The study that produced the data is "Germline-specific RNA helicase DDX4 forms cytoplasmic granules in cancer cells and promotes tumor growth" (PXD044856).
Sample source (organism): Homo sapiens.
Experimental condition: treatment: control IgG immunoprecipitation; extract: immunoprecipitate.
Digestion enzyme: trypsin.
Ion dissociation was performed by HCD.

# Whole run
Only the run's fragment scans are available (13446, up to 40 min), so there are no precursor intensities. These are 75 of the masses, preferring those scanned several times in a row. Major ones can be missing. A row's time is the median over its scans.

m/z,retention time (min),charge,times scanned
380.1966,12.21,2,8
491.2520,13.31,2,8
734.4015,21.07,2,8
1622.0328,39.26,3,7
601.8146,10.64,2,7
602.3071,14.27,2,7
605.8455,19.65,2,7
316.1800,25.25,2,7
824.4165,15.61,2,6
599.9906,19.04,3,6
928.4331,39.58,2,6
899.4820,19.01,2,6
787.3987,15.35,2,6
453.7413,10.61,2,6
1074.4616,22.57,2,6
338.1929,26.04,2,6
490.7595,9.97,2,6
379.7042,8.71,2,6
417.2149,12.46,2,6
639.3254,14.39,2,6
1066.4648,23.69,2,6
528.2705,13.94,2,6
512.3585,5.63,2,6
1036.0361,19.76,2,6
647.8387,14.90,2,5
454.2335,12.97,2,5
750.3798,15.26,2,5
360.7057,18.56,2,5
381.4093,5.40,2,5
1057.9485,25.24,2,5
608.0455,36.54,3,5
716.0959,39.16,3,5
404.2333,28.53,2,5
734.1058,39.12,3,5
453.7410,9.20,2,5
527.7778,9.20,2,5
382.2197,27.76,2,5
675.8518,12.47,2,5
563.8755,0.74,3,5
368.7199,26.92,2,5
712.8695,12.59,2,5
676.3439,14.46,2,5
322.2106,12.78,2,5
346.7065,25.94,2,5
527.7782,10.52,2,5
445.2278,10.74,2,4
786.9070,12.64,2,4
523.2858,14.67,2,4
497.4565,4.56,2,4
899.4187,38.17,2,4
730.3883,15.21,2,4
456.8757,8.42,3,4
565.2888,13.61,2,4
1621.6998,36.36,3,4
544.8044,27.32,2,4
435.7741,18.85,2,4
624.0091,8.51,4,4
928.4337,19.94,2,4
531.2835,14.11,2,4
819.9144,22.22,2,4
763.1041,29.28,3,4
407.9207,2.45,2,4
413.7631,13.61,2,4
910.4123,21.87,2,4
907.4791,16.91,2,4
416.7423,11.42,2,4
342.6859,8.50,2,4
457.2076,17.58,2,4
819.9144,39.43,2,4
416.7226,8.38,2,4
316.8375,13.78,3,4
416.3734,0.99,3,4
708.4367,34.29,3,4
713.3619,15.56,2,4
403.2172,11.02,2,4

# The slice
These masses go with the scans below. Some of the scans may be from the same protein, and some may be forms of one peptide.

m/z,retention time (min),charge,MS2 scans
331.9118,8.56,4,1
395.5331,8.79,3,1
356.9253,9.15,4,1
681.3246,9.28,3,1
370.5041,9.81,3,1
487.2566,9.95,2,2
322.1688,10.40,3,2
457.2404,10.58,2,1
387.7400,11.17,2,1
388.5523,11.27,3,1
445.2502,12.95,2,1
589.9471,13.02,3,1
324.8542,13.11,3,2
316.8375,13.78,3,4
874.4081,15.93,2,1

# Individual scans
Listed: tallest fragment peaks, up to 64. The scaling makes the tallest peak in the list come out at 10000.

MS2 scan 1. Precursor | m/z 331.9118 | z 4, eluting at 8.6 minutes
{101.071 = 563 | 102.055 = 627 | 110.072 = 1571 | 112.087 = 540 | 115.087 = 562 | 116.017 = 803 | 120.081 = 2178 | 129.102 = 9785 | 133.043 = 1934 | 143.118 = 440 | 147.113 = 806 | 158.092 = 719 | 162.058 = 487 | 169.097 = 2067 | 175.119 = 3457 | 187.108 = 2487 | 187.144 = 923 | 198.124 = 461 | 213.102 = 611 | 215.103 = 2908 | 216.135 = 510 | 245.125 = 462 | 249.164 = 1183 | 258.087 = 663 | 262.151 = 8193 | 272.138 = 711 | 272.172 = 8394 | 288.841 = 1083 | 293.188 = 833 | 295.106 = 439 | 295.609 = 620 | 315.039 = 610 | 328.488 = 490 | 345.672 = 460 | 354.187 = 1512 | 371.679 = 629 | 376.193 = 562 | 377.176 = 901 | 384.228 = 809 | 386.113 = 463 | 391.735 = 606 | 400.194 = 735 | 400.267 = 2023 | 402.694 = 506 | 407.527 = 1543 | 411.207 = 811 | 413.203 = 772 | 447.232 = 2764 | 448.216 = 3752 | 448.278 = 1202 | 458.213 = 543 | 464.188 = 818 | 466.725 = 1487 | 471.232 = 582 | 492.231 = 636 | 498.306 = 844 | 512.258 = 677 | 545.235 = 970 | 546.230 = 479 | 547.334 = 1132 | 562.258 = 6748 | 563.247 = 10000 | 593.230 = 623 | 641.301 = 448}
Putative peptide: SKC(+57.02)QNC(+57.02)FKPR
Probability: 99%
Next best: nothing close
Marked peaks: 175.119 = y1; 272.172 = y2; 400.267 = y3; 547.334 = y4; 354.187 = y5++; 411.207 = y6++; 413.203 = y9+++; 216.135 = b2; 158.092 = y1-NH3; 345.672 = y5-NH3++; 402.694 = y6-NH3++; 466.725 = y7-NH3++; 198.124 = b2-H2O; 101.071 = immonium Q; 112.087 = immonium R-NH3; 120.081 = immonium F; 133.043 = immonium C(cam)

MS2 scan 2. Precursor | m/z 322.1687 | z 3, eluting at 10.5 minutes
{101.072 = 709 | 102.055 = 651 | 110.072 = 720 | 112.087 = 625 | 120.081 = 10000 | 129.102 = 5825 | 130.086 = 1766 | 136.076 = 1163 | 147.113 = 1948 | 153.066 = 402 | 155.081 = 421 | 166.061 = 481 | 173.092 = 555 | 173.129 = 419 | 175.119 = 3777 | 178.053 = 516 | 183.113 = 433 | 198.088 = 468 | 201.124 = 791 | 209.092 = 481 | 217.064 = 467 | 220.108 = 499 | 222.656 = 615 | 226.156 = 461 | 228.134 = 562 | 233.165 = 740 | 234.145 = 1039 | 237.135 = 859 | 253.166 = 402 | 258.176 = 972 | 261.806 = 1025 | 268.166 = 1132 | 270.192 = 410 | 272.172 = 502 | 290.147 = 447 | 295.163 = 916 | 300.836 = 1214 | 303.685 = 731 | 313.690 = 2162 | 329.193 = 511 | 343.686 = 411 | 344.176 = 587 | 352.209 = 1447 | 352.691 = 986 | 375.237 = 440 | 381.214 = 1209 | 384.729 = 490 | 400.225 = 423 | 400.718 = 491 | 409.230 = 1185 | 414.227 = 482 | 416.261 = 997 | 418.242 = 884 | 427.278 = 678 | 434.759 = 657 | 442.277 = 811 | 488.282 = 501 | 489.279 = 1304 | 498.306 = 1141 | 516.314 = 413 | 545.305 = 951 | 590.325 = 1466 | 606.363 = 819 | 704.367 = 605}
Putative peptide: M(+15.99)NPPKFSK
Probability: 99%
Next best: nothing close
Marked peaks: 147.113 = y1; 234.145 = y2; 381.214 = y3; 606.363 = y5; 303.685 = y5++; 352.209 = y6++; 409.230 = y7++; 129.102 = y1-H2O; 130.086 = y1-NH3; 400.225 = y7-H2O++; 400.718 = y7-NH3++; 198.088 = b2-CH4SO; 300.836 = parent-CH4SO+++; 120.081 = immonium F

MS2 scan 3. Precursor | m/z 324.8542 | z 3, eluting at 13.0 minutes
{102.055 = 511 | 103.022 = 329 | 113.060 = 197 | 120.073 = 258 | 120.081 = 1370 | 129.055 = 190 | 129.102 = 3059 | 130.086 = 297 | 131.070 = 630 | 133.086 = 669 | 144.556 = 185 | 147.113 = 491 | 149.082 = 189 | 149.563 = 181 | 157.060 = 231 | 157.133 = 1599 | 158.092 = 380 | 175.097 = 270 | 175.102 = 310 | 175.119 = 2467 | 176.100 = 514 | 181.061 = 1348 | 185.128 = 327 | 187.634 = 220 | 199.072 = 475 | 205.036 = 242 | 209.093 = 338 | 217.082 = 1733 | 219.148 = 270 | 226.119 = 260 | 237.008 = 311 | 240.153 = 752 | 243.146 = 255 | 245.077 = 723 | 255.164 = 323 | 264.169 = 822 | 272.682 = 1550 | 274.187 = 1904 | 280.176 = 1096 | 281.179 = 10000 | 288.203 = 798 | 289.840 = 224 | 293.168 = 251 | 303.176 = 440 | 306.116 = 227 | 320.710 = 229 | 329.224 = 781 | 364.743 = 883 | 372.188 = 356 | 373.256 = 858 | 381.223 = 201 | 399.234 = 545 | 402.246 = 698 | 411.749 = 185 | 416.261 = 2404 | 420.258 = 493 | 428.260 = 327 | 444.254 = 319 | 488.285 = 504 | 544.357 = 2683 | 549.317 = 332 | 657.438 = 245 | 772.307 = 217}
Putative peptide: DEAIKQLR
Probability: 99%
Next best: nothing close
Marked peaks: 175.119 = y1; 288.203 = y2; 416.261 = y3; 544.357 = y4; 272.682 = y4++; 657.438 = y5; 329.224 = y5++; 364.743 = y6++; 245.077 = b2; 158.092 = y1-NH3; 399.234 = y3-NH3; 264.169 = y4-NH3++; 320.710 = y5-NH3++; 420.258 = y7-H2O++; 217.082 = a2; 102.055 = immonium E

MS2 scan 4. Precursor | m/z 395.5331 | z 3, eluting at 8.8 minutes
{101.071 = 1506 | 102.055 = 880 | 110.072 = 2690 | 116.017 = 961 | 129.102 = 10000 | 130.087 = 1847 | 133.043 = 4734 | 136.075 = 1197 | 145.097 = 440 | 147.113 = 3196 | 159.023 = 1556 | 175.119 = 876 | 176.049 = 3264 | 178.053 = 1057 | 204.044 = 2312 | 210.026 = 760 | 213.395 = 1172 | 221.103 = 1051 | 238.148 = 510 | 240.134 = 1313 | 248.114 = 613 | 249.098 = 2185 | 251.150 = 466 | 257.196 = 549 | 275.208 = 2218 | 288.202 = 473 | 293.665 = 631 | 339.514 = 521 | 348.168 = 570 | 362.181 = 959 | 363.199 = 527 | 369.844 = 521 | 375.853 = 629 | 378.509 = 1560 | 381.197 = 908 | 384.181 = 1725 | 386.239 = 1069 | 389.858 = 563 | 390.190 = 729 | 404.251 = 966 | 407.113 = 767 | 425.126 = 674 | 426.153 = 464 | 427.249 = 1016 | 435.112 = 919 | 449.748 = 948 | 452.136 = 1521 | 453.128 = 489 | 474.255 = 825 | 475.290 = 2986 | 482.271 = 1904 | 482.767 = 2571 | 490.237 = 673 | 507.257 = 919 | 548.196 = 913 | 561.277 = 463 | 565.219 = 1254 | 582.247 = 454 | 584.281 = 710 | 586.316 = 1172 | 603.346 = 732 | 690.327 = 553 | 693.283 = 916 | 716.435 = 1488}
Putative peptide: (+43.01)-C(+57.02)QHLQAEKK
Probability: 90%
Next best: nothing close
Marked peaks: 147.113 = y1; 275.208 = y2; 404.251 = y3; 475.290 = y4; 238.148 = y4++; 603.346 = y5; 716.435 = y6; 427.249 = y7++; 204.044 = b1; 582.247 = b4; 129.102 = y1-H2O; 130.087 = y1-NH3; 257.196 = y2-H2O; 386.239 = y3-H2O; 586.316 = y5-NH3; 293.665 = y5-NH3++; 482.271 = y8-H2O++; 482.767 = y8-NH3++; 452.136 = b3-NH3; 565.219 = b4-NH3; 693.283 = b5-NH3; 176.049 = a1; 389.858 = parent-NH3+++; 251.150 = internal HL; 101.071 = immonium Q; 102.055 = immonium E; 110.072 = immonium H; 133.043 = immonium C(cam); 390.190 = parent-NH3+++ isotope

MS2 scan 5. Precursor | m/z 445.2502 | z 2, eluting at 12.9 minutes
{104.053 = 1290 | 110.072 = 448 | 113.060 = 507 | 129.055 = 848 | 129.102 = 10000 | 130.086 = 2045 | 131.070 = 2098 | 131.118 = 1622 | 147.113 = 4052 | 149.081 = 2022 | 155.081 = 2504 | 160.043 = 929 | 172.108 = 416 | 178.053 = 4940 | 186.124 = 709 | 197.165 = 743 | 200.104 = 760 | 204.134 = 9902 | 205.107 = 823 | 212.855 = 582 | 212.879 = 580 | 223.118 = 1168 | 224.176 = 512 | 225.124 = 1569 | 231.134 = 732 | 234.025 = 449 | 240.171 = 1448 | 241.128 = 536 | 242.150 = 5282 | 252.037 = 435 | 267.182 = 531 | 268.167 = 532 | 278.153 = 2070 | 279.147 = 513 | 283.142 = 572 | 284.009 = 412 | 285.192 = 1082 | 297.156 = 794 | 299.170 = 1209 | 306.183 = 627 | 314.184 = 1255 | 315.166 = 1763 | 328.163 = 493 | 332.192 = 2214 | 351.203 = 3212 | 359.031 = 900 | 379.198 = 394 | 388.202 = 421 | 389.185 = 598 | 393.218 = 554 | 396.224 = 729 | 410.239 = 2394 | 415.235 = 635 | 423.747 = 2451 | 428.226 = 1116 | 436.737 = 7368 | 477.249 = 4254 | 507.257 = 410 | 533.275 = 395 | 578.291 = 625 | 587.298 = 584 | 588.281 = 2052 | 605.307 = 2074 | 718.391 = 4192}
Putative peptide: (+43.01)-KLQAQMK
Probability: 90%
Next best: nothing close
Marked peaks: 147.113 = y1; 278.153 = y2; 477.249 = y4; 605.307 = y5; 718.391 = y6; 172.108 = b1; 285.192 = b2; 129.102 = y1-H2O; 130.086 = y1-NH3; 388.202 = y3-H2O; 389.185 = y3-NH3; 588.281 = y5-NH3; 267.182 = b2-H2O; 268.167 = b2-NH3; 396.224 = b3-NH3; 436.737 = parent-NH3++; 328.163 = internal QAQ; 104.053 = immonium M

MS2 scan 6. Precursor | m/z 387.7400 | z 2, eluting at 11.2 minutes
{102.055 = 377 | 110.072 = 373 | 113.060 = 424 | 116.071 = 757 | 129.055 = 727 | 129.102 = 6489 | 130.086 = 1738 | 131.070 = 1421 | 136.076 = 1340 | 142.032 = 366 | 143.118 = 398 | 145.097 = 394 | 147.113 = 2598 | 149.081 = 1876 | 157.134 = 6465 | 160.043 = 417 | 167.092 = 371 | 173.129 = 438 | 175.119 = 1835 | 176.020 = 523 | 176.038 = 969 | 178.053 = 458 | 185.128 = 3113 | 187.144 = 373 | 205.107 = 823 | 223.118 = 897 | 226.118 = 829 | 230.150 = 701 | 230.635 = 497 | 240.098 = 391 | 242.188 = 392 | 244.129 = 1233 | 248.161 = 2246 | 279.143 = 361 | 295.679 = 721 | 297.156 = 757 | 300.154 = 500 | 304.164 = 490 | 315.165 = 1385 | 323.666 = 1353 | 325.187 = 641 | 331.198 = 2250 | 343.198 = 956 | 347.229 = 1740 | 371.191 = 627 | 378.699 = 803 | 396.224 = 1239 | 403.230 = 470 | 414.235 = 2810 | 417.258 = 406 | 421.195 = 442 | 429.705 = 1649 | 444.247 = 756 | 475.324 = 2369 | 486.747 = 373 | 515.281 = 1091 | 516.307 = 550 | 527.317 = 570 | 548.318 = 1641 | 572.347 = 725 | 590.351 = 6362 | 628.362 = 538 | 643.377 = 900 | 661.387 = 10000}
Putative peptide: LADKVTK
Probability: 99%
Next best: nothing close
Marked peaks: 147.113 = y1; 248.161 = y2; 347.229 = y3; 475.324 = y4; 590.351 = y5; 295.679 = y5++; 661.387 = y6; 331.198 = y6++; 185.128 = b2; 300.154 = b3; 527.317 = b5; 628.362 = b6; 129.102 = y1-H2O; 130.086 = y1-NH3; 230.150 = y2-H2O; 643.377 = y6-H2O; 157.134 = a2; 244.129 = internal DK; 315.165 = internal ADK; 343.198 = internal DKV; 414.235 = internal ADKV; 444.247 = internal DKVT

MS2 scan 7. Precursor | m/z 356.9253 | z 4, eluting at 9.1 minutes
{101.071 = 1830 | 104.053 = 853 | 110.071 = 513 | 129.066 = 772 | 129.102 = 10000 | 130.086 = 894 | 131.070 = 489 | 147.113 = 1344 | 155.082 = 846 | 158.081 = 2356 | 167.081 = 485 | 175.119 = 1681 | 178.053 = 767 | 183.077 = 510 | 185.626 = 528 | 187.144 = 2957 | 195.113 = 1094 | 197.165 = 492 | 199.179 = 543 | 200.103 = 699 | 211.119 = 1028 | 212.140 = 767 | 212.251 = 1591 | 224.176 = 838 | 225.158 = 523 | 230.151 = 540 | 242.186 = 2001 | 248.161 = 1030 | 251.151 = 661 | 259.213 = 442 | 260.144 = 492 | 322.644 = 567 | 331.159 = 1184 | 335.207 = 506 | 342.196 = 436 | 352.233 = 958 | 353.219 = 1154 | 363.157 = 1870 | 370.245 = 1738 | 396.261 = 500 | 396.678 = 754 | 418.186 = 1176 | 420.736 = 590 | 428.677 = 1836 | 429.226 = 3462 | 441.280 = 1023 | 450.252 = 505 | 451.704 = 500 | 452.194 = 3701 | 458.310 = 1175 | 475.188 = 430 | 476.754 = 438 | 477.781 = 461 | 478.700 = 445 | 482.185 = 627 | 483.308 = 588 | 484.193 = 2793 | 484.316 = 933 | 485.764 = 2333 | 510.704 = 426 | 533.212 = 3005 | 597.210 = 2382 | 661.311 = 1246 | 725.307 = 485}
Putative peptide: KLQAQMKDC(+57.02)M(+15.99)R
Probability: 99%
Next best: nothing close
Marked peaks: 175.119 = y1; 482.185 = y3; 597.210 = y4; 725.307 = y5; 363.157 = y5++; 428.677 = y6++; 242.186 = b2; 370.245 = b3; 185.626 = b3++; 441.280 = b4; 418.186 = y3-CH4SO; 533.212 = y4-CH4SO; 661.311 = y5-CH4SO; 331.159 = y5-CH4SO++; 396.678 = y6-CH4SO++; 484.193 = y7-NH3++; 224.176 = b2-H2O; 225.158 = b2-NH3; 352.233 = b3-H2O; 353.219 = b3-NH3; 212.140 = b4-H2O++; 101.071 = immonium Q; 104.053 = immonium M

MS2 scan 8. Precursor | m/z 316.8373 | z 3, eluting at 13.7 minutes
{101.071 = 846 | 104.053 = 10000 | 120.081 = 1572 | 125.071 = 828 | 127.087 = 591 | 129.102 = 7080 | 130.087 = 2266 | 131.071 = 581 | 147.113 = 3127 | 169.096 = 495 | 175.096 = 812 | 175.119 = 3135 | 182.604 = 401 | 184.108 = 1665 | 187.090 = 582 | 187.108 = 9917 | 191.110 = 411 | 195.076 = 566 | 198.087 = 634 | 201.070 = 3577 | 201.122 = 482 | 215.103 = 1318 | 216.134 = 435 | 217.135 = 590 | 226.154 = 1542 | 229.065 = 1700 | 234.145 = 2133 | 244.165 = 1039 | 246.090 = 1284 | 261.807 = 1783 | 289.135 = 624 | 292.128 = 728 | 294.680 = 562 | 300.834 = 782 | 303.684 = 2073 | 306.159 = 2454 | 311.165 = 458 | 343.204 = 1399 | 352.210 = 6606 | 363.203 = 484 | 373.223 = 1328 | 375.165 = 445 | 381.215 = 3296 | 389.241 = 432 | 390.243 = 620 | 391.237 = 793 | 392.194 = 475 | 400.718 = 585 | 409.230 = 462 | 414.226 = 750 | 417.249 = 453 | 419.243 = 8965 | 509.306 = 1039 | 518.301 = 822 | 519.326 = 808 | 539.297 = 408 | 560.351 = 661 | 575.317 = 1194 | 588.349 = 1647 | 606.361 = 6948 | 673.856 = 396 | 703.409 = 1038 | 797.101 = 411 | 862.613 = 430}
Relative to scan 2, this peptide measures about 15.99 Da lighter. The peaks in common include that scan's y1, y2, y3, y5, y5++, y6++ and y7++.
Putative peptide: MNPPKFSK
Probability: 99%
Next best: nothing close
Marked peaks: 147.113 = y1; 234.145 = y2; 381.215 = y3; 191.110 = y3++; 509.306 = y4; 606.361 = y5; 303.684 = y5++; 703.409 = y6; 352.210 = y6++; 409.230 = y7++; 246.090 = b2; 129.102 = y1-H2O; 130.087 = y1-NH3; 216.134 = y2-H2O; 363.203 = y3-H2O; 588.349 = y5-H2O; 294.680 = y5-H2O++; 343.204 = y6-H2O++; 400.718 = y7-NH3++; 229.065 = b2-NH3; 311.165 = parent-NH3+++; 226.154 = internal PK; 373.223 = internal PKF; 104.053 = immonium M; 120.081 = immonium F

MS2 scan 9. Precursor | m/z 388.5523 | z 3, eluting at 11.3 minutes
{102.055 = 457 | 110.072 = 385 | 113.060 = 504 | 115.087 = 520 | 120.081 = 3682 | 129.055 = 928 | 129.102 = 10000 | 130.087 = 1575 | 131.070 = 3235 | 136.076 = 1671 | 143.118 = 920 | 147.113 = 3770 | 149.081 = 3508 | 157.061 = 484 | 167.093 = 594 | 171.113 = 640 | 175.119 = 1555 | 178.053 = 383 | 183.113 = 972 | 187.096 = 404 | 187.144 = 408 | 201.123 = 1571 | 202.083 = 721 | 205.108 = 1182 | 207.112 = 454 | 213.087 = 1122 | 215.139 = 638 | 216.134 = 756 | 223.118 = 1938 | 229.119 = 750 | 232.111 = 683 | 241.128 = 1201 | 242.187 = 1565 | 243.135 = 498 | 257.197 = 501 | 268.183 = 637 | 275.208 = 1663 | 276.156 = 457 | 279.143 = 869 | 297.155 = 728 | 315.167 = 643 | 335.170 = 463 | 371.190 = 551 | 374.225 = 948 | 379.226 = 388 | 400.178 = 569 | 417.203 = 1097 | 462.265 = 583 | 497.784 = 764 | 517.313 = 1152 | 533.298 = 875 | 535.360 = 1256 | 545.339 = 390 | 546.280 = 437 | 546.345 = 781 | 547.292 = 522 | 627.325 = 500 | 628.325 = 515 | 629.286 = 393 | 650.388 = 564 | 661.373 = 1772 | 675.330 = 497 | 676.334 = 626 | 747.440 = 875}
Putative peptide: SKSNPDFLKK
Probability: 99%
Next best: nothing close
Marked peaks: 147.113 = y1; 275.208 = y2; 535.360 = y4; 268.183 = y4++; 650.388 = y5; 747.440 = y6; 374.225 = y6++; 216.134 = b2; 629.286 = b6; 129.102 = y1-H2O; 130.087 = y1-NH3; 257.197 = y2-H2O; 400.178 = b4-NH3; 120.081 = immonium F

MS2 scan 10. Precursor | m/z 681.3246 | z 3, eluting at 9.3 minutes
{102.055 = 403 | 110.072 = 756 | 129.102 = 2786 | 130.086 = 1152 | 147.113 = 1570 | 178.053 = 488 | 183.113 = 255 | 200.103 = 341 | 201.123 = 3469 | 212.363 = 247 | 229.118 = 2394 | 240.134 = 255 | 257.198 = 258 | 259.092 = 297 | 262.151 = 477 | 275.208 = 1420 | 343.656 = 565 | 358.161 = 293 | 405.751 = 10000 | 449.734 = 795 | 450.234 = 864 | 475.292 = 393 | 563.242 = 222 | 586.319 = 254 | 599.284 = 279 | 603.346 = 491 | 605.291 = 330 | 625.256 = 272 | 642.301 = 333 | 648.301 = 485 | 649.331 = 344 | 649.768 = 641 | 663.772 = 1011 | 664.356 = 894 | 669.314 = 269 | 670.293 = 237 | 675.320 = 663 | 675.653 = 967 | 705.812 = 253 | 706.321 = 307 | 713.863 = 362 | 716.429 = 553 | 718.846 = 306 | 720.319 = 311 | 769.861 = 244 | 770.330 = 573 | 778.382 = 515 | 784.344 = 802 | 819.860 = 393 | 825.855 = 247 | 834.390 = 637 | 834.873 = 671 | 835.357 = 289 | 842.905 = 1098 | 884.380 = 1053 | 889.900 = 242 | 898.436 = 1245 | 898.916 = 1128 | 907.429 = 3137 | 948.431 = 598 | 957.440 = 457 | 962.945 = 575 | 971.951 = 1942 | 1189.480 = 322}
Against scan 4, this peptide measures about 857.37 Da heavier. Shared peaks include scan 4's y1, y2, y4, y5 and y6.
Putative peptide: VEEEEERC(+57.02)QHLQAEKK
Probability: 99%
Next best: nothing close
Marked peaks: 147.113 = y1; 275.208 = y2; 475.292 = y4; 603.346 = y5; 716.429 = y6; 713.863 = y11++; 778.382 = y12++; 842.905 = y13++; 907.429 = y14++; 605.291 = y14+++; 971.951 = y15++; 648.301 = y15+++; 229.118 = b2; 358.161 = b3; 1189.480 = b9; 663.772 = b10++; 720.319 = b11++; 784.344 = b12++; 819.860 = b13++; 884.380 = b14++; 948.431 = b15++; 129.102 = y1-H2O; 130.086 = y1-NH3; 257.198 = y2-H2O; 586.319 = y5-NH3; 834.390 = y13-NH3++; 898.916 = y14-NH3++; 962.945 = y15-H2O++; 201.123 = a2; 675.320 = parent-H2O+++; 675.653 = parent-NH3+++; 200.103 = internal QA; 259.092 = internal EE; 102.055 = immonium E; 110.072 = immonium H

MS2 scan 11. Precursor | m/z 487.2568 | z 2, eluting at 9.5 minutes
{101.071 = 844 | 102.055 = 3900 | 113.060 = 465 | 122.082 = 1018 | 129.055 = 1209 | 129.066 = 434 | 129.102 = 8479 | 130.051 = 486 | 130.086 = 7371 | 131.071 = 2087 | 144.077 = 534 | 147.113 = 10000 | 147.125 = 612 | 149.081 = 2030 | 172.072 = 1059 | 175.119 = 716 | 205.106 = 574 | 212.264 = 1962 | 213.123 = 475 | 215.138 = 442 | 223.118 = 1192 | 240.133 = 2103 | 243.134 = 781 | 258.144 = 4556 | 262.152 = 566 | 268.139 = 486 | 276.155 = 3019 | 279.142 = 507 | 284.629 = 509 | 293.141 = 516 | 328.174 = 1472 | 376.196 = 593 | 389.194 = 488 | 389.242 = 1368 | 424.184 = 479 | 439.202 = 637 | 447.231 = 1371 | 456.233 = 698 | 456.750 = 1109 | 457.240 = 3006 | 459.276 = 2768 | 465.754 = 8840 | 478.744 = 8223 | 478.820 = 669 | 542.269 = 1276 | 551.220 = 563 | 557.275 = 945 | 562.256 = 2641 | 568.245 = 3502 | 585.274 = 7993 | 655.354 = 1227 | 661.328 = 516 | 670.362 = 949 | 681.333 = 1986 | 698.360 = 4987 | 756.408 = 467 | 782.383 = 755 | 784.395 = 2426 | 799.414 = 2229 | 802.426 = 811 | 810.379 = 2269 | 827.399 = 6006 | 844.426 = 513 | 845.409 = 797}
Putative peptide: (+43.01)-QRQELEK
Probability: 80%
Next best: nothing close
Marked peaks: 147.113 = y1; 276.155 = y2; 389.242 = y3; 172.072 = b1; 328.174 = b2; 456.233 = b3; 585.274 = b4; 293.141 = b4++; 698.360 = b5; 827.399 = b6; 129.102 = y1-H2O; 130.086 = y1-NH3; 258.144 = y2-H2O; 439.202 = b3-NH3; 568.245 = b4-NH3; 284.629 = b4-NH3++; 681.333 = b5-NH3; 810.379 = b6-NH3; 144.077 = a1; 670.362 = a5; 478.744 = parent-NH3++; 215.138 = internal EL-CO; 243.134 = internal EL; 101.071 = immonium Q; 102.055 = immonium E

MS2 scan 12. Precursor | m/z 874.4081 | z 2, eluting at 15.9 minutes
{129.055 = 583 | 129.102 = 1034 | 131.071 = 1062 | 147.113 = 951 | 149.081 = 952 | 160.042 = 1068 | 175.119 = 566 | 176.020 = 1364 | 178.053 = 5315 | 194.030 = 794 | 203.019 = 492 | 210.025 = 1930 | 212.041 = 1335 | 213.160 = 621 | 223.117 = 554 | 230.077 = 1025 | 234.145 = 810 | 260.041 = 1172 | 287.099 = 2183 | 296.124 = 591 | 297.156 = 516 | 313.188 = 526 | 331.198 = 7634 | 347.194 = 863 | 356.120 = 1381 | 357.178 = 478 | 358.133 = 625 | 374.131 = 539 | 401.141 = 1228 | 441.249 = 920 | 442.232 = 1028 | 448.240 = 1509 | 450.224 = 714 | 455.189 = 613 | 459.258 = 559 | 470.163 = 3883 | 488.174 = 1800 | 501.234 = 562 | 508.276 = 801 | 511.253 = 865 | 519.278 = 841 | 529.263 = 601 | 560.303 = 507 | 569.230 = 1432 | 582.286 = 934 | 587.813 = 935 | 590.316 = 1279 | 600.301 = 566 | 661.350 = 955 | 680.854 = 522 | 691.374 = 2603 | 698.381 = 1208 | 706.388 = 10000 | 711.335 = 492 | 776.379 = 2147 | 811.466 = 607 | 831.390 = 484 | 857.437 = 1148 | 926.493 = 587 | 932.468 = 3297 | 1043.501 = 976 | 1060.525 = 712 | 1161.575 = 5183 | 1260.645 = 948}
Putative peptide: (+43.01)-ADGNSVTQGVDTTQPSK
Probability: 90%
Next best: nothing close
Marked peaks: 147.113 = y1; 234.145 = y2; 331.198 = y3; 459.258 = y4; 560.303 = y5; 661.350 = y6; 776.379 = y7; 932.468 = y9; 1060.525 = y10; 1161.575 = y11; 1260.645 = y12; 230.077 = b2; 287.099 = b3; 401.141 = b4; 488.174 = b5; 129.102 = y1-H2O; 313.188 = y3-H2O; 441.249 = y4-H2O; 442.232 = y4-NH3; 857.437 = y8-H2O; 1043.501 = y10-NH3; 470.163 = b5-H2O; 569.230 = b6-H2O; 374.131 = internal DGNS

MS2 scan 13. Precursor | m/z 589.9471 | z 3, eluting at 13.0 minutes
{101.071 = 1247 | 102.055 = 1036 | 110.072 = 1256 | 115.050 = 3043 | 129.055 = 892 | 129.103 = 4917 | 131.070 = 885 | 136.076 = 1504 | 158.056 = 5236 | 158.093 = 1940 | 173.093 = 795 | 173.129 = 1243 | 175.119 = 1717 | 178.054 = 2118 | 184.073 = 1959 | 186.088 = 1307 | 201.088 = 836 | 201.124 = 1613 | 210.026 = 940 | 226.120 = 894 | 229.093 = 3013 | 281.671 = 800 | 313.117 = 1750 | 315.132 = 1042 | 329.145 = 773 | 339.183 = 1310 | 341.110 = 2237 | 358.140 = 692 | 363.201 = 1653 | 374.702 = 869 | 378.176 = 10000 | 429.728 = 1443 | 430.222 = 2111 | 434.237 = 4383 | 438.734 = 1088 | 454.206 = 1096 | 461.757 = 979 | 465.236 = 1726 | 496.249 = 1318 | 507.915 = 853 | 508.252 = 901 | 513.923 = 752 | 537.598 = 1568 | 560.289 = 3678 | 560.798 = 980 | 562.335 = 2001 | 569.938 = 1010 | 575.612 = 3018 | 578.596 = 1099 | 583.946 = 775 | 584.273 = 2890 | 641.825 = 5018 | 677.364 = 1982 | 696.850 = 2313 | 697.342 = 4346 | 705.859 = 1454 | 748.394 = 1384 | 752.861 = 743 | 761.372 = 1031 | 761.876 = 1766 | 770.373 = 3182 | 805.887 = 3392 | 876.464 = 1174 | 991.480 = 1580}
Putative peptide: (+43.01)-NAEQYKDQADKASTR
Probability: 90%
Next best: nothing close
Marked peaks: 175.119 = y1; 363.201 = y3; 434.237 = y4; 562.335 = y5; 281.671 = y5++; 677.364 = y6; 339.183 = y6++; 748.394 = y7; 374.702 = y7++; 876.464 = y8; 438.734 = y8++; 991.480 = y9; 496.249 = y9++; 560.289 = y10++; 641.825 = y11++; 705.859 = y12++; 770.373 = y13++; 513.923 = y13+++; 805.887 = y14++; 537.598 = y14+++; 158.056 = b1; 229.093 = b2; 358.140 = b3; 158.093 = y1-NH3; 429.728 = y8-H2O++; 430.222 = y8-NH3++; 696.850 = y12-H2O++; 697.342 = y12-NH3++; 761.372 = y13-H2O++; 341.110 = b3-NH3; 583.946 = parent-H2O+++; 584.273 = parent-NH3+++; 173.093 = internal AE-CO; 201.088 = internal AE; 315.132 = internal DQA; 329.145 = internal AEQ; 101.071 = immonium Q; 102.055 = immonium E; 136.076 = immonium Y; 761.876 = y13-H2O++ isotope

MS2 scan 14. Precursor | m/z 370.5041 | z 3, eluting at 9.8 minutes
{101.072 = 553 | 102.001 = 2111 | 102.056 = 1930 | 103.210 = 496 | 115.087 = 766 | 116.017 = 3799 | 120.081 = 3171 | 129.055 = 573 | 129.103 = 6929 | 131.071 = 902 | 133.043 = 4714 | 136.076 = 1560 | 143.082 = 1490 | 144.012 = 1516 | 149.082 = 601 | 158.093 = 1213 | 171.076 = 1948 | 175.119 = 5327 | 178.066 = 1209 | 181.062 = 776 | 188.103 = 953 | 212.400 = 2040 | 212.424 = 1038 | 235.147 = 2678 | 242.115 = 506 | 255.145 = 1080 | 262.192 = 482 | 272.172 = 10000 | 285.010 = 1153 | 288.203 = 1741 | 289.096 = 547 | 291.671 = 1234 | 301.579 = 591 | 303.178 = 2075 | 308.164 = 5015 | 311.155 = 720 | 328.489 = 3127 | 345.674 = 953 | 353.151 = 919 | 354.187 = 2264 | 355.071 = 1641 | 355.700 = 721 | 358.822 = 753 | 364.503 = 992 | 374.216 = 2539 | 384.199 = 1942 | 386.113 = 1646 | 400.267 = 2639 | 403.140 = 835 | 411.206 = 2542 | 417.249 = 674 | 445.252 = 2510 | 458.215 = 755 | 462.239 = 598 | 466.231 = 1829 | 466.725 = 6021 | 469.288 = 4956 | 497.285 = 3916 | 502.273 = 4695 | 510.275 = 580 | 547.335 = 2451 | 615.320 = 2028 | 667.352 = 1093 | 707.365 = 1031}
Against scan 1, the neutral mass is about 215.13 Da lighter. Shared peaks include that scan's y1, y2, y3, y4, y5++ and y6++.
Putative peptide: C(+57.02)QNC(+57.02)FKPR
Probability: 99%
Next best: nothing close
Marked peaks: 175.119 = y1; 272.172 = y2; 400.267 = y3; 547.335 = y4; 707.365 = y5; 354.187 = y5++; 411.206 = y6++; 289.096 = b2; 403.140 = b3; 158.093 = y1-NH3; 255.145 = y2-NH3; 345.674 = y5-NH3++; 466.725 = y7-NH3++; 386.113 = b3-NH3; 133.043 = a1; 364.503 = parent-H2O+++; 101.072 = immonium Q; 120.081 = immonium F

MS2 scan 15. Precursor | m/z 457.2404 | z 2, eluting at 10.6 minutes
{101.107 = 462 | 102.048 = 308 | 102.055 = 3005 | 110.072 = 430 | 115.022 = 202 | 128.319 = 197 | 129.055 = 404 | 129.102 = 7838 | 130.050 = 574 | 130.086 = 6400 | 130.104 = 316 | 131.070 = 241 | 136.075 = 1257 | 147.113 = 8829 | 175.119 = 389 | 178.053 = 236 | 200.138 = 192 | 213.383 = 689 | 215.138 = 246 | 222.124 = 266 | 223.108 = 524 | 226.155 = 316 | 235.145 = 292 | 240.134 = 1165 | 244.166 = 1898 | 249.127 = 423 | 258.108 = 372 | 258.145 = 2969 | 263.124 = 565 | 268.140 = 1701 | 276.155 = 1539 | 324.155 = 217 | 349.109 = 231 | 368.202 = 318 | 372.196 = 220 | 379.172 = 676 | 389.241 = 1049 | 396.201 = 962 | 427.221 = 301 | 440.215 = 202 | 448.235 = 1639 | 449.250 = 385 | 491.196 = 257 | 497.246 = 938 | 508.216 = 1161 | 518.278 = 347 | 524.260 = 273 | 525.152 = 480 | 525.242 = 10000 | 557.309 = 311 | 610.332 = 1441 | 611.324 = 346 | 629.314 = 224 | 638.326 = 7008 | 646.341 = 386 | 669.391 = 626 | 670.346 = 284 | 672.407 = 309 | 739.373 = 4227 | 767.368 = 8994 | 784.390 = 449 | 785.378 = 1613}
Putative peptide: (-17.03)-QRQELEK
Probability: 99%
Next best: nothing close
Marked peaks: 147.113 = y1; 276.155 = y2; 389.241 = y3; 518.278 = y4; 646.341 = y5; 268.140 = b2; 396.201 = b3; 525.242 = b4; 263.124 = b4++; 638.326 = b5; 767.368 = b6; 129.102 = y1-H2O; 130.086 = y1-NH3; 258.145 = y2-H2O; 629.314 = y5-NH3; 379.172 = b3-NH3; 508.216 = b4-NH3; 368.202 = a3; 497.246 = a4; 610.332 = a5; 739.373 = a6; 448.235 = parent-H2O++; 258.108 = internal QE; 101.107 = immonium K; 102.055 = immonium E; 130.104 = y1-H2O isotope

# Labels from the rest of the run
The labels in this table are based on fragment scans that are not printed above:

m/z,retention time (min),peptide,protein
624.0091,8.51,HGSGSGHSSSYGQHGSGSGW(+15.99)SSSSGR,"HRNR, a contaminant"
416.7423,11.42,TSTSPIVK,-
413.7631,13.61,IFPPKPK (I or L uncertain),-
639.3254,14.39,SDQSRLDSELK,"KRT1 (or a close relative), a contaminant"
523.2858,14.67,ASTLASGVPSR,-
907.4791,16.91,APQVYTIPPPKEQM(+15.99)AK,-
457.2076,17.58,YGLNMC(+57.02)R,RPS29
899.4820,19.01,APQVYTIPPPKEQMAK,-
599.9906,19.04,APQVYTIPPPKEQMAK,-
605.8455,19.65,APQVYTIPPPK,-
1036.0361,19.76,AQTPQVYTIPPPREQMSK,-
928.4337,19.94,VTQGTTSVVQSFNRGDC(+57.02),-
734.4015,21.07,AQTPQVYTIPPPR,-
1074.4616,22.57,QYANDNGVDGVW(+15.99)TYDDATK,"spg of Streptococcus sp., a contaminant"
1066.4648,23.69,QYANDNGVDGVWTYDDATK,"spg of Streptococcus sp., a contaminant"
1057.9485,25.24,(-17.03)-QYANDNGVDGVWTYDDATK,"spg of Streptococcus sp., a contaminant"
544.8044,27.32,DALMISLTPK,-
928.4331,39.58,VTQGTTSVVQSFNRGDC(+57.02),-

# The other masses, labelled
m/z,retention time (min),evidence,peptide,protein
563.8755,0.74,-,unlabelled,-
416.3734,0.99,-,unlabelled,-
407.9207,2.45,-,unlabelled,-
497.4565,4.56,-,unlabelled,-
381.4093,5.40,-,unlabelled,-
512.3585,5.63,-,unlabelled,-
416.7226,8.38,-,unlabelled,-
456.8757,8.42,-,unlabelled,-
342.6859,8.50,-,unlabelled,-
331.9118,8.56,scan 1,SKC(+57.02)QNC(+57.02)FKPR,MPRIP
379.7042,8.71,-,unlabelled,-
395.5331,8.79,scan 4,(+43.01)-C(+57.02)QHLQAEKK,MYH9
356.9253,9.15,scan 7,KLQAQMKDC(+57.02)M(+15.99)R,MYH9
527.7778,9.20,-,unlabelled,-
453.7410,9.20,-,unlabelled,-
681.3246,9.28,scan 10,VEEEEERC(+57.02)QHLQAEKK,MYH9
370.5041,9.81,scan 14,C(+57.02)QNC(+57.02)FKPR,MPRIP
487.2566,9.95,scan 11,(+43.01)-QRQELEK (uncertain),"MYH9, if the peptide is right"
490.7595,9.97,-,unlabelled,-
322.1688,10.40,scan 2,M(+15.99)NPPKFSK,MYH9 (or a close relative)
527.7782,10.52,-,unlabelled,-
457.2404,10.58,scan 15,(-17.03)-QRQELEK,MYH9
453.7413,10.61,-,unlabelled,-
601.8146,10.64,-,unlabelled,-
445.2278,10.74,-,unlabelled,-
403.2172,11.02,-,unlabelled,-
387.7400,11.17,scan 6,LADKVTK,MYH9
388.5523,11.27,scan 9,SKSNPDFLKK,MPRIP
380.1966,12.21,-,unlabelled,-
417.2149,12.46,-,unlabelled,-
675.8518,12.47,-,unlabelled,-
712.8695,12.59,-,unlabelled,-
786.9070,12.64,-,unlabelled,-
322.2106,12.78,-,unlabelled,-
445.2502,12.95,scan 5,(+43.01)-KLQAQMK,MYH9 (or a close relative)
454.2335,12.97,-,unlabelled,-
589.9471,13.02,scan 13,(+43.01)-NAEQYKDQADKASTR,MYH9
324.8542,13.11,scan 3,DEAIKQLR,MYH9
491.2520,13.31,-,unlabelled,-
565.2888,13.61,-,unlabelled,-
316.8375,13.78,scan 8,MNPPKFSK,MYH9 (or a close relative)
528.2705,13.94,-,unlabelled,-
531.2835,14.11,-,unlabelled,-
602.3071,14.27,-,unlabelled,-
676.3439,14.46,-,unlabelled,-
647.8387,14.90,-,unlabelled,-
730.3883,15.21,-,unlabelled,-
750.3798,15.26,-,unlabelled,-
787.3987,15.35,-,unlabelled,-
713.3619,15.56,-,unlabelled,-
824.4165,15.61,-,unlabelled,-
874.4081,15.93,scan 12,(+43.01)-ADGNSVTQGVDTTQPSK,-
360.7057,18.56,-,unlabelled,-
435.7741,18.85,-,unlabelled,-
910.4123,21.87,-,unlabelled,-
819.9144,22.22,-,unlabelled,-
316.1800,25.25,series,"probably an ethoxylated polymer, in a series 44.026 Da apart in neutral mass",-
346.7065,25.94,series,"probably an ethoxylated polymer, in a series 44.026 Da apart in neutral mass",-
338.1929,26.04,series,"probably an ethoxylated polymer, in a series 44.026 Da apart in neutral mass",-
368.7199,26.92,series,"probably an ethoxylated polymer, in a series 44.026 Da apart in neutral mass",-
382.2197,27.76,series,"probably an ethoxylated polymer, in a series 44.026 Da apart in neutral mass",-
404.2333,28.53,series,"probably an ethoxylated polymer, in a series 44.026 Da apart in neutral mass",-
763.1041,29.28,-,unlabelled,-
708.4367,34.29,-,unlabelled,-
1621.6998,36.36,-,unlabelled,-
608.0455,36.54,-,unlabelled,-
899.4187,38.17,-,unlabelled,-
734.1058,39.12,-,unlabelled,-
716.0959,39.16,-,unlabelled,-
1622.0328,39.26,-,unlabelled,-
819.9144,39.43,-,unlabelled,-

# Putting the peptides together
- Scans 1, 9 and 14: 3 peptides of Myosin phosphatase Rho-interacting protein (MPRIP, Q6WCQ1). These scans cover residues 20-29 and 991-1000 of its 1025 residues.
- Scans 2, 3, 4, 5, 6, 7, 8, 10, 13 and 15: 9 peptides of Myosin-9 (MYH9, P35579). These scans cover residues 75-82, 924-939, 1042-1048, 1271-1277, 1634-1652 and 1857-1871 of its 1960 residues. 2 of the peptides could also come from a close relative. Scan 11 may belong here too.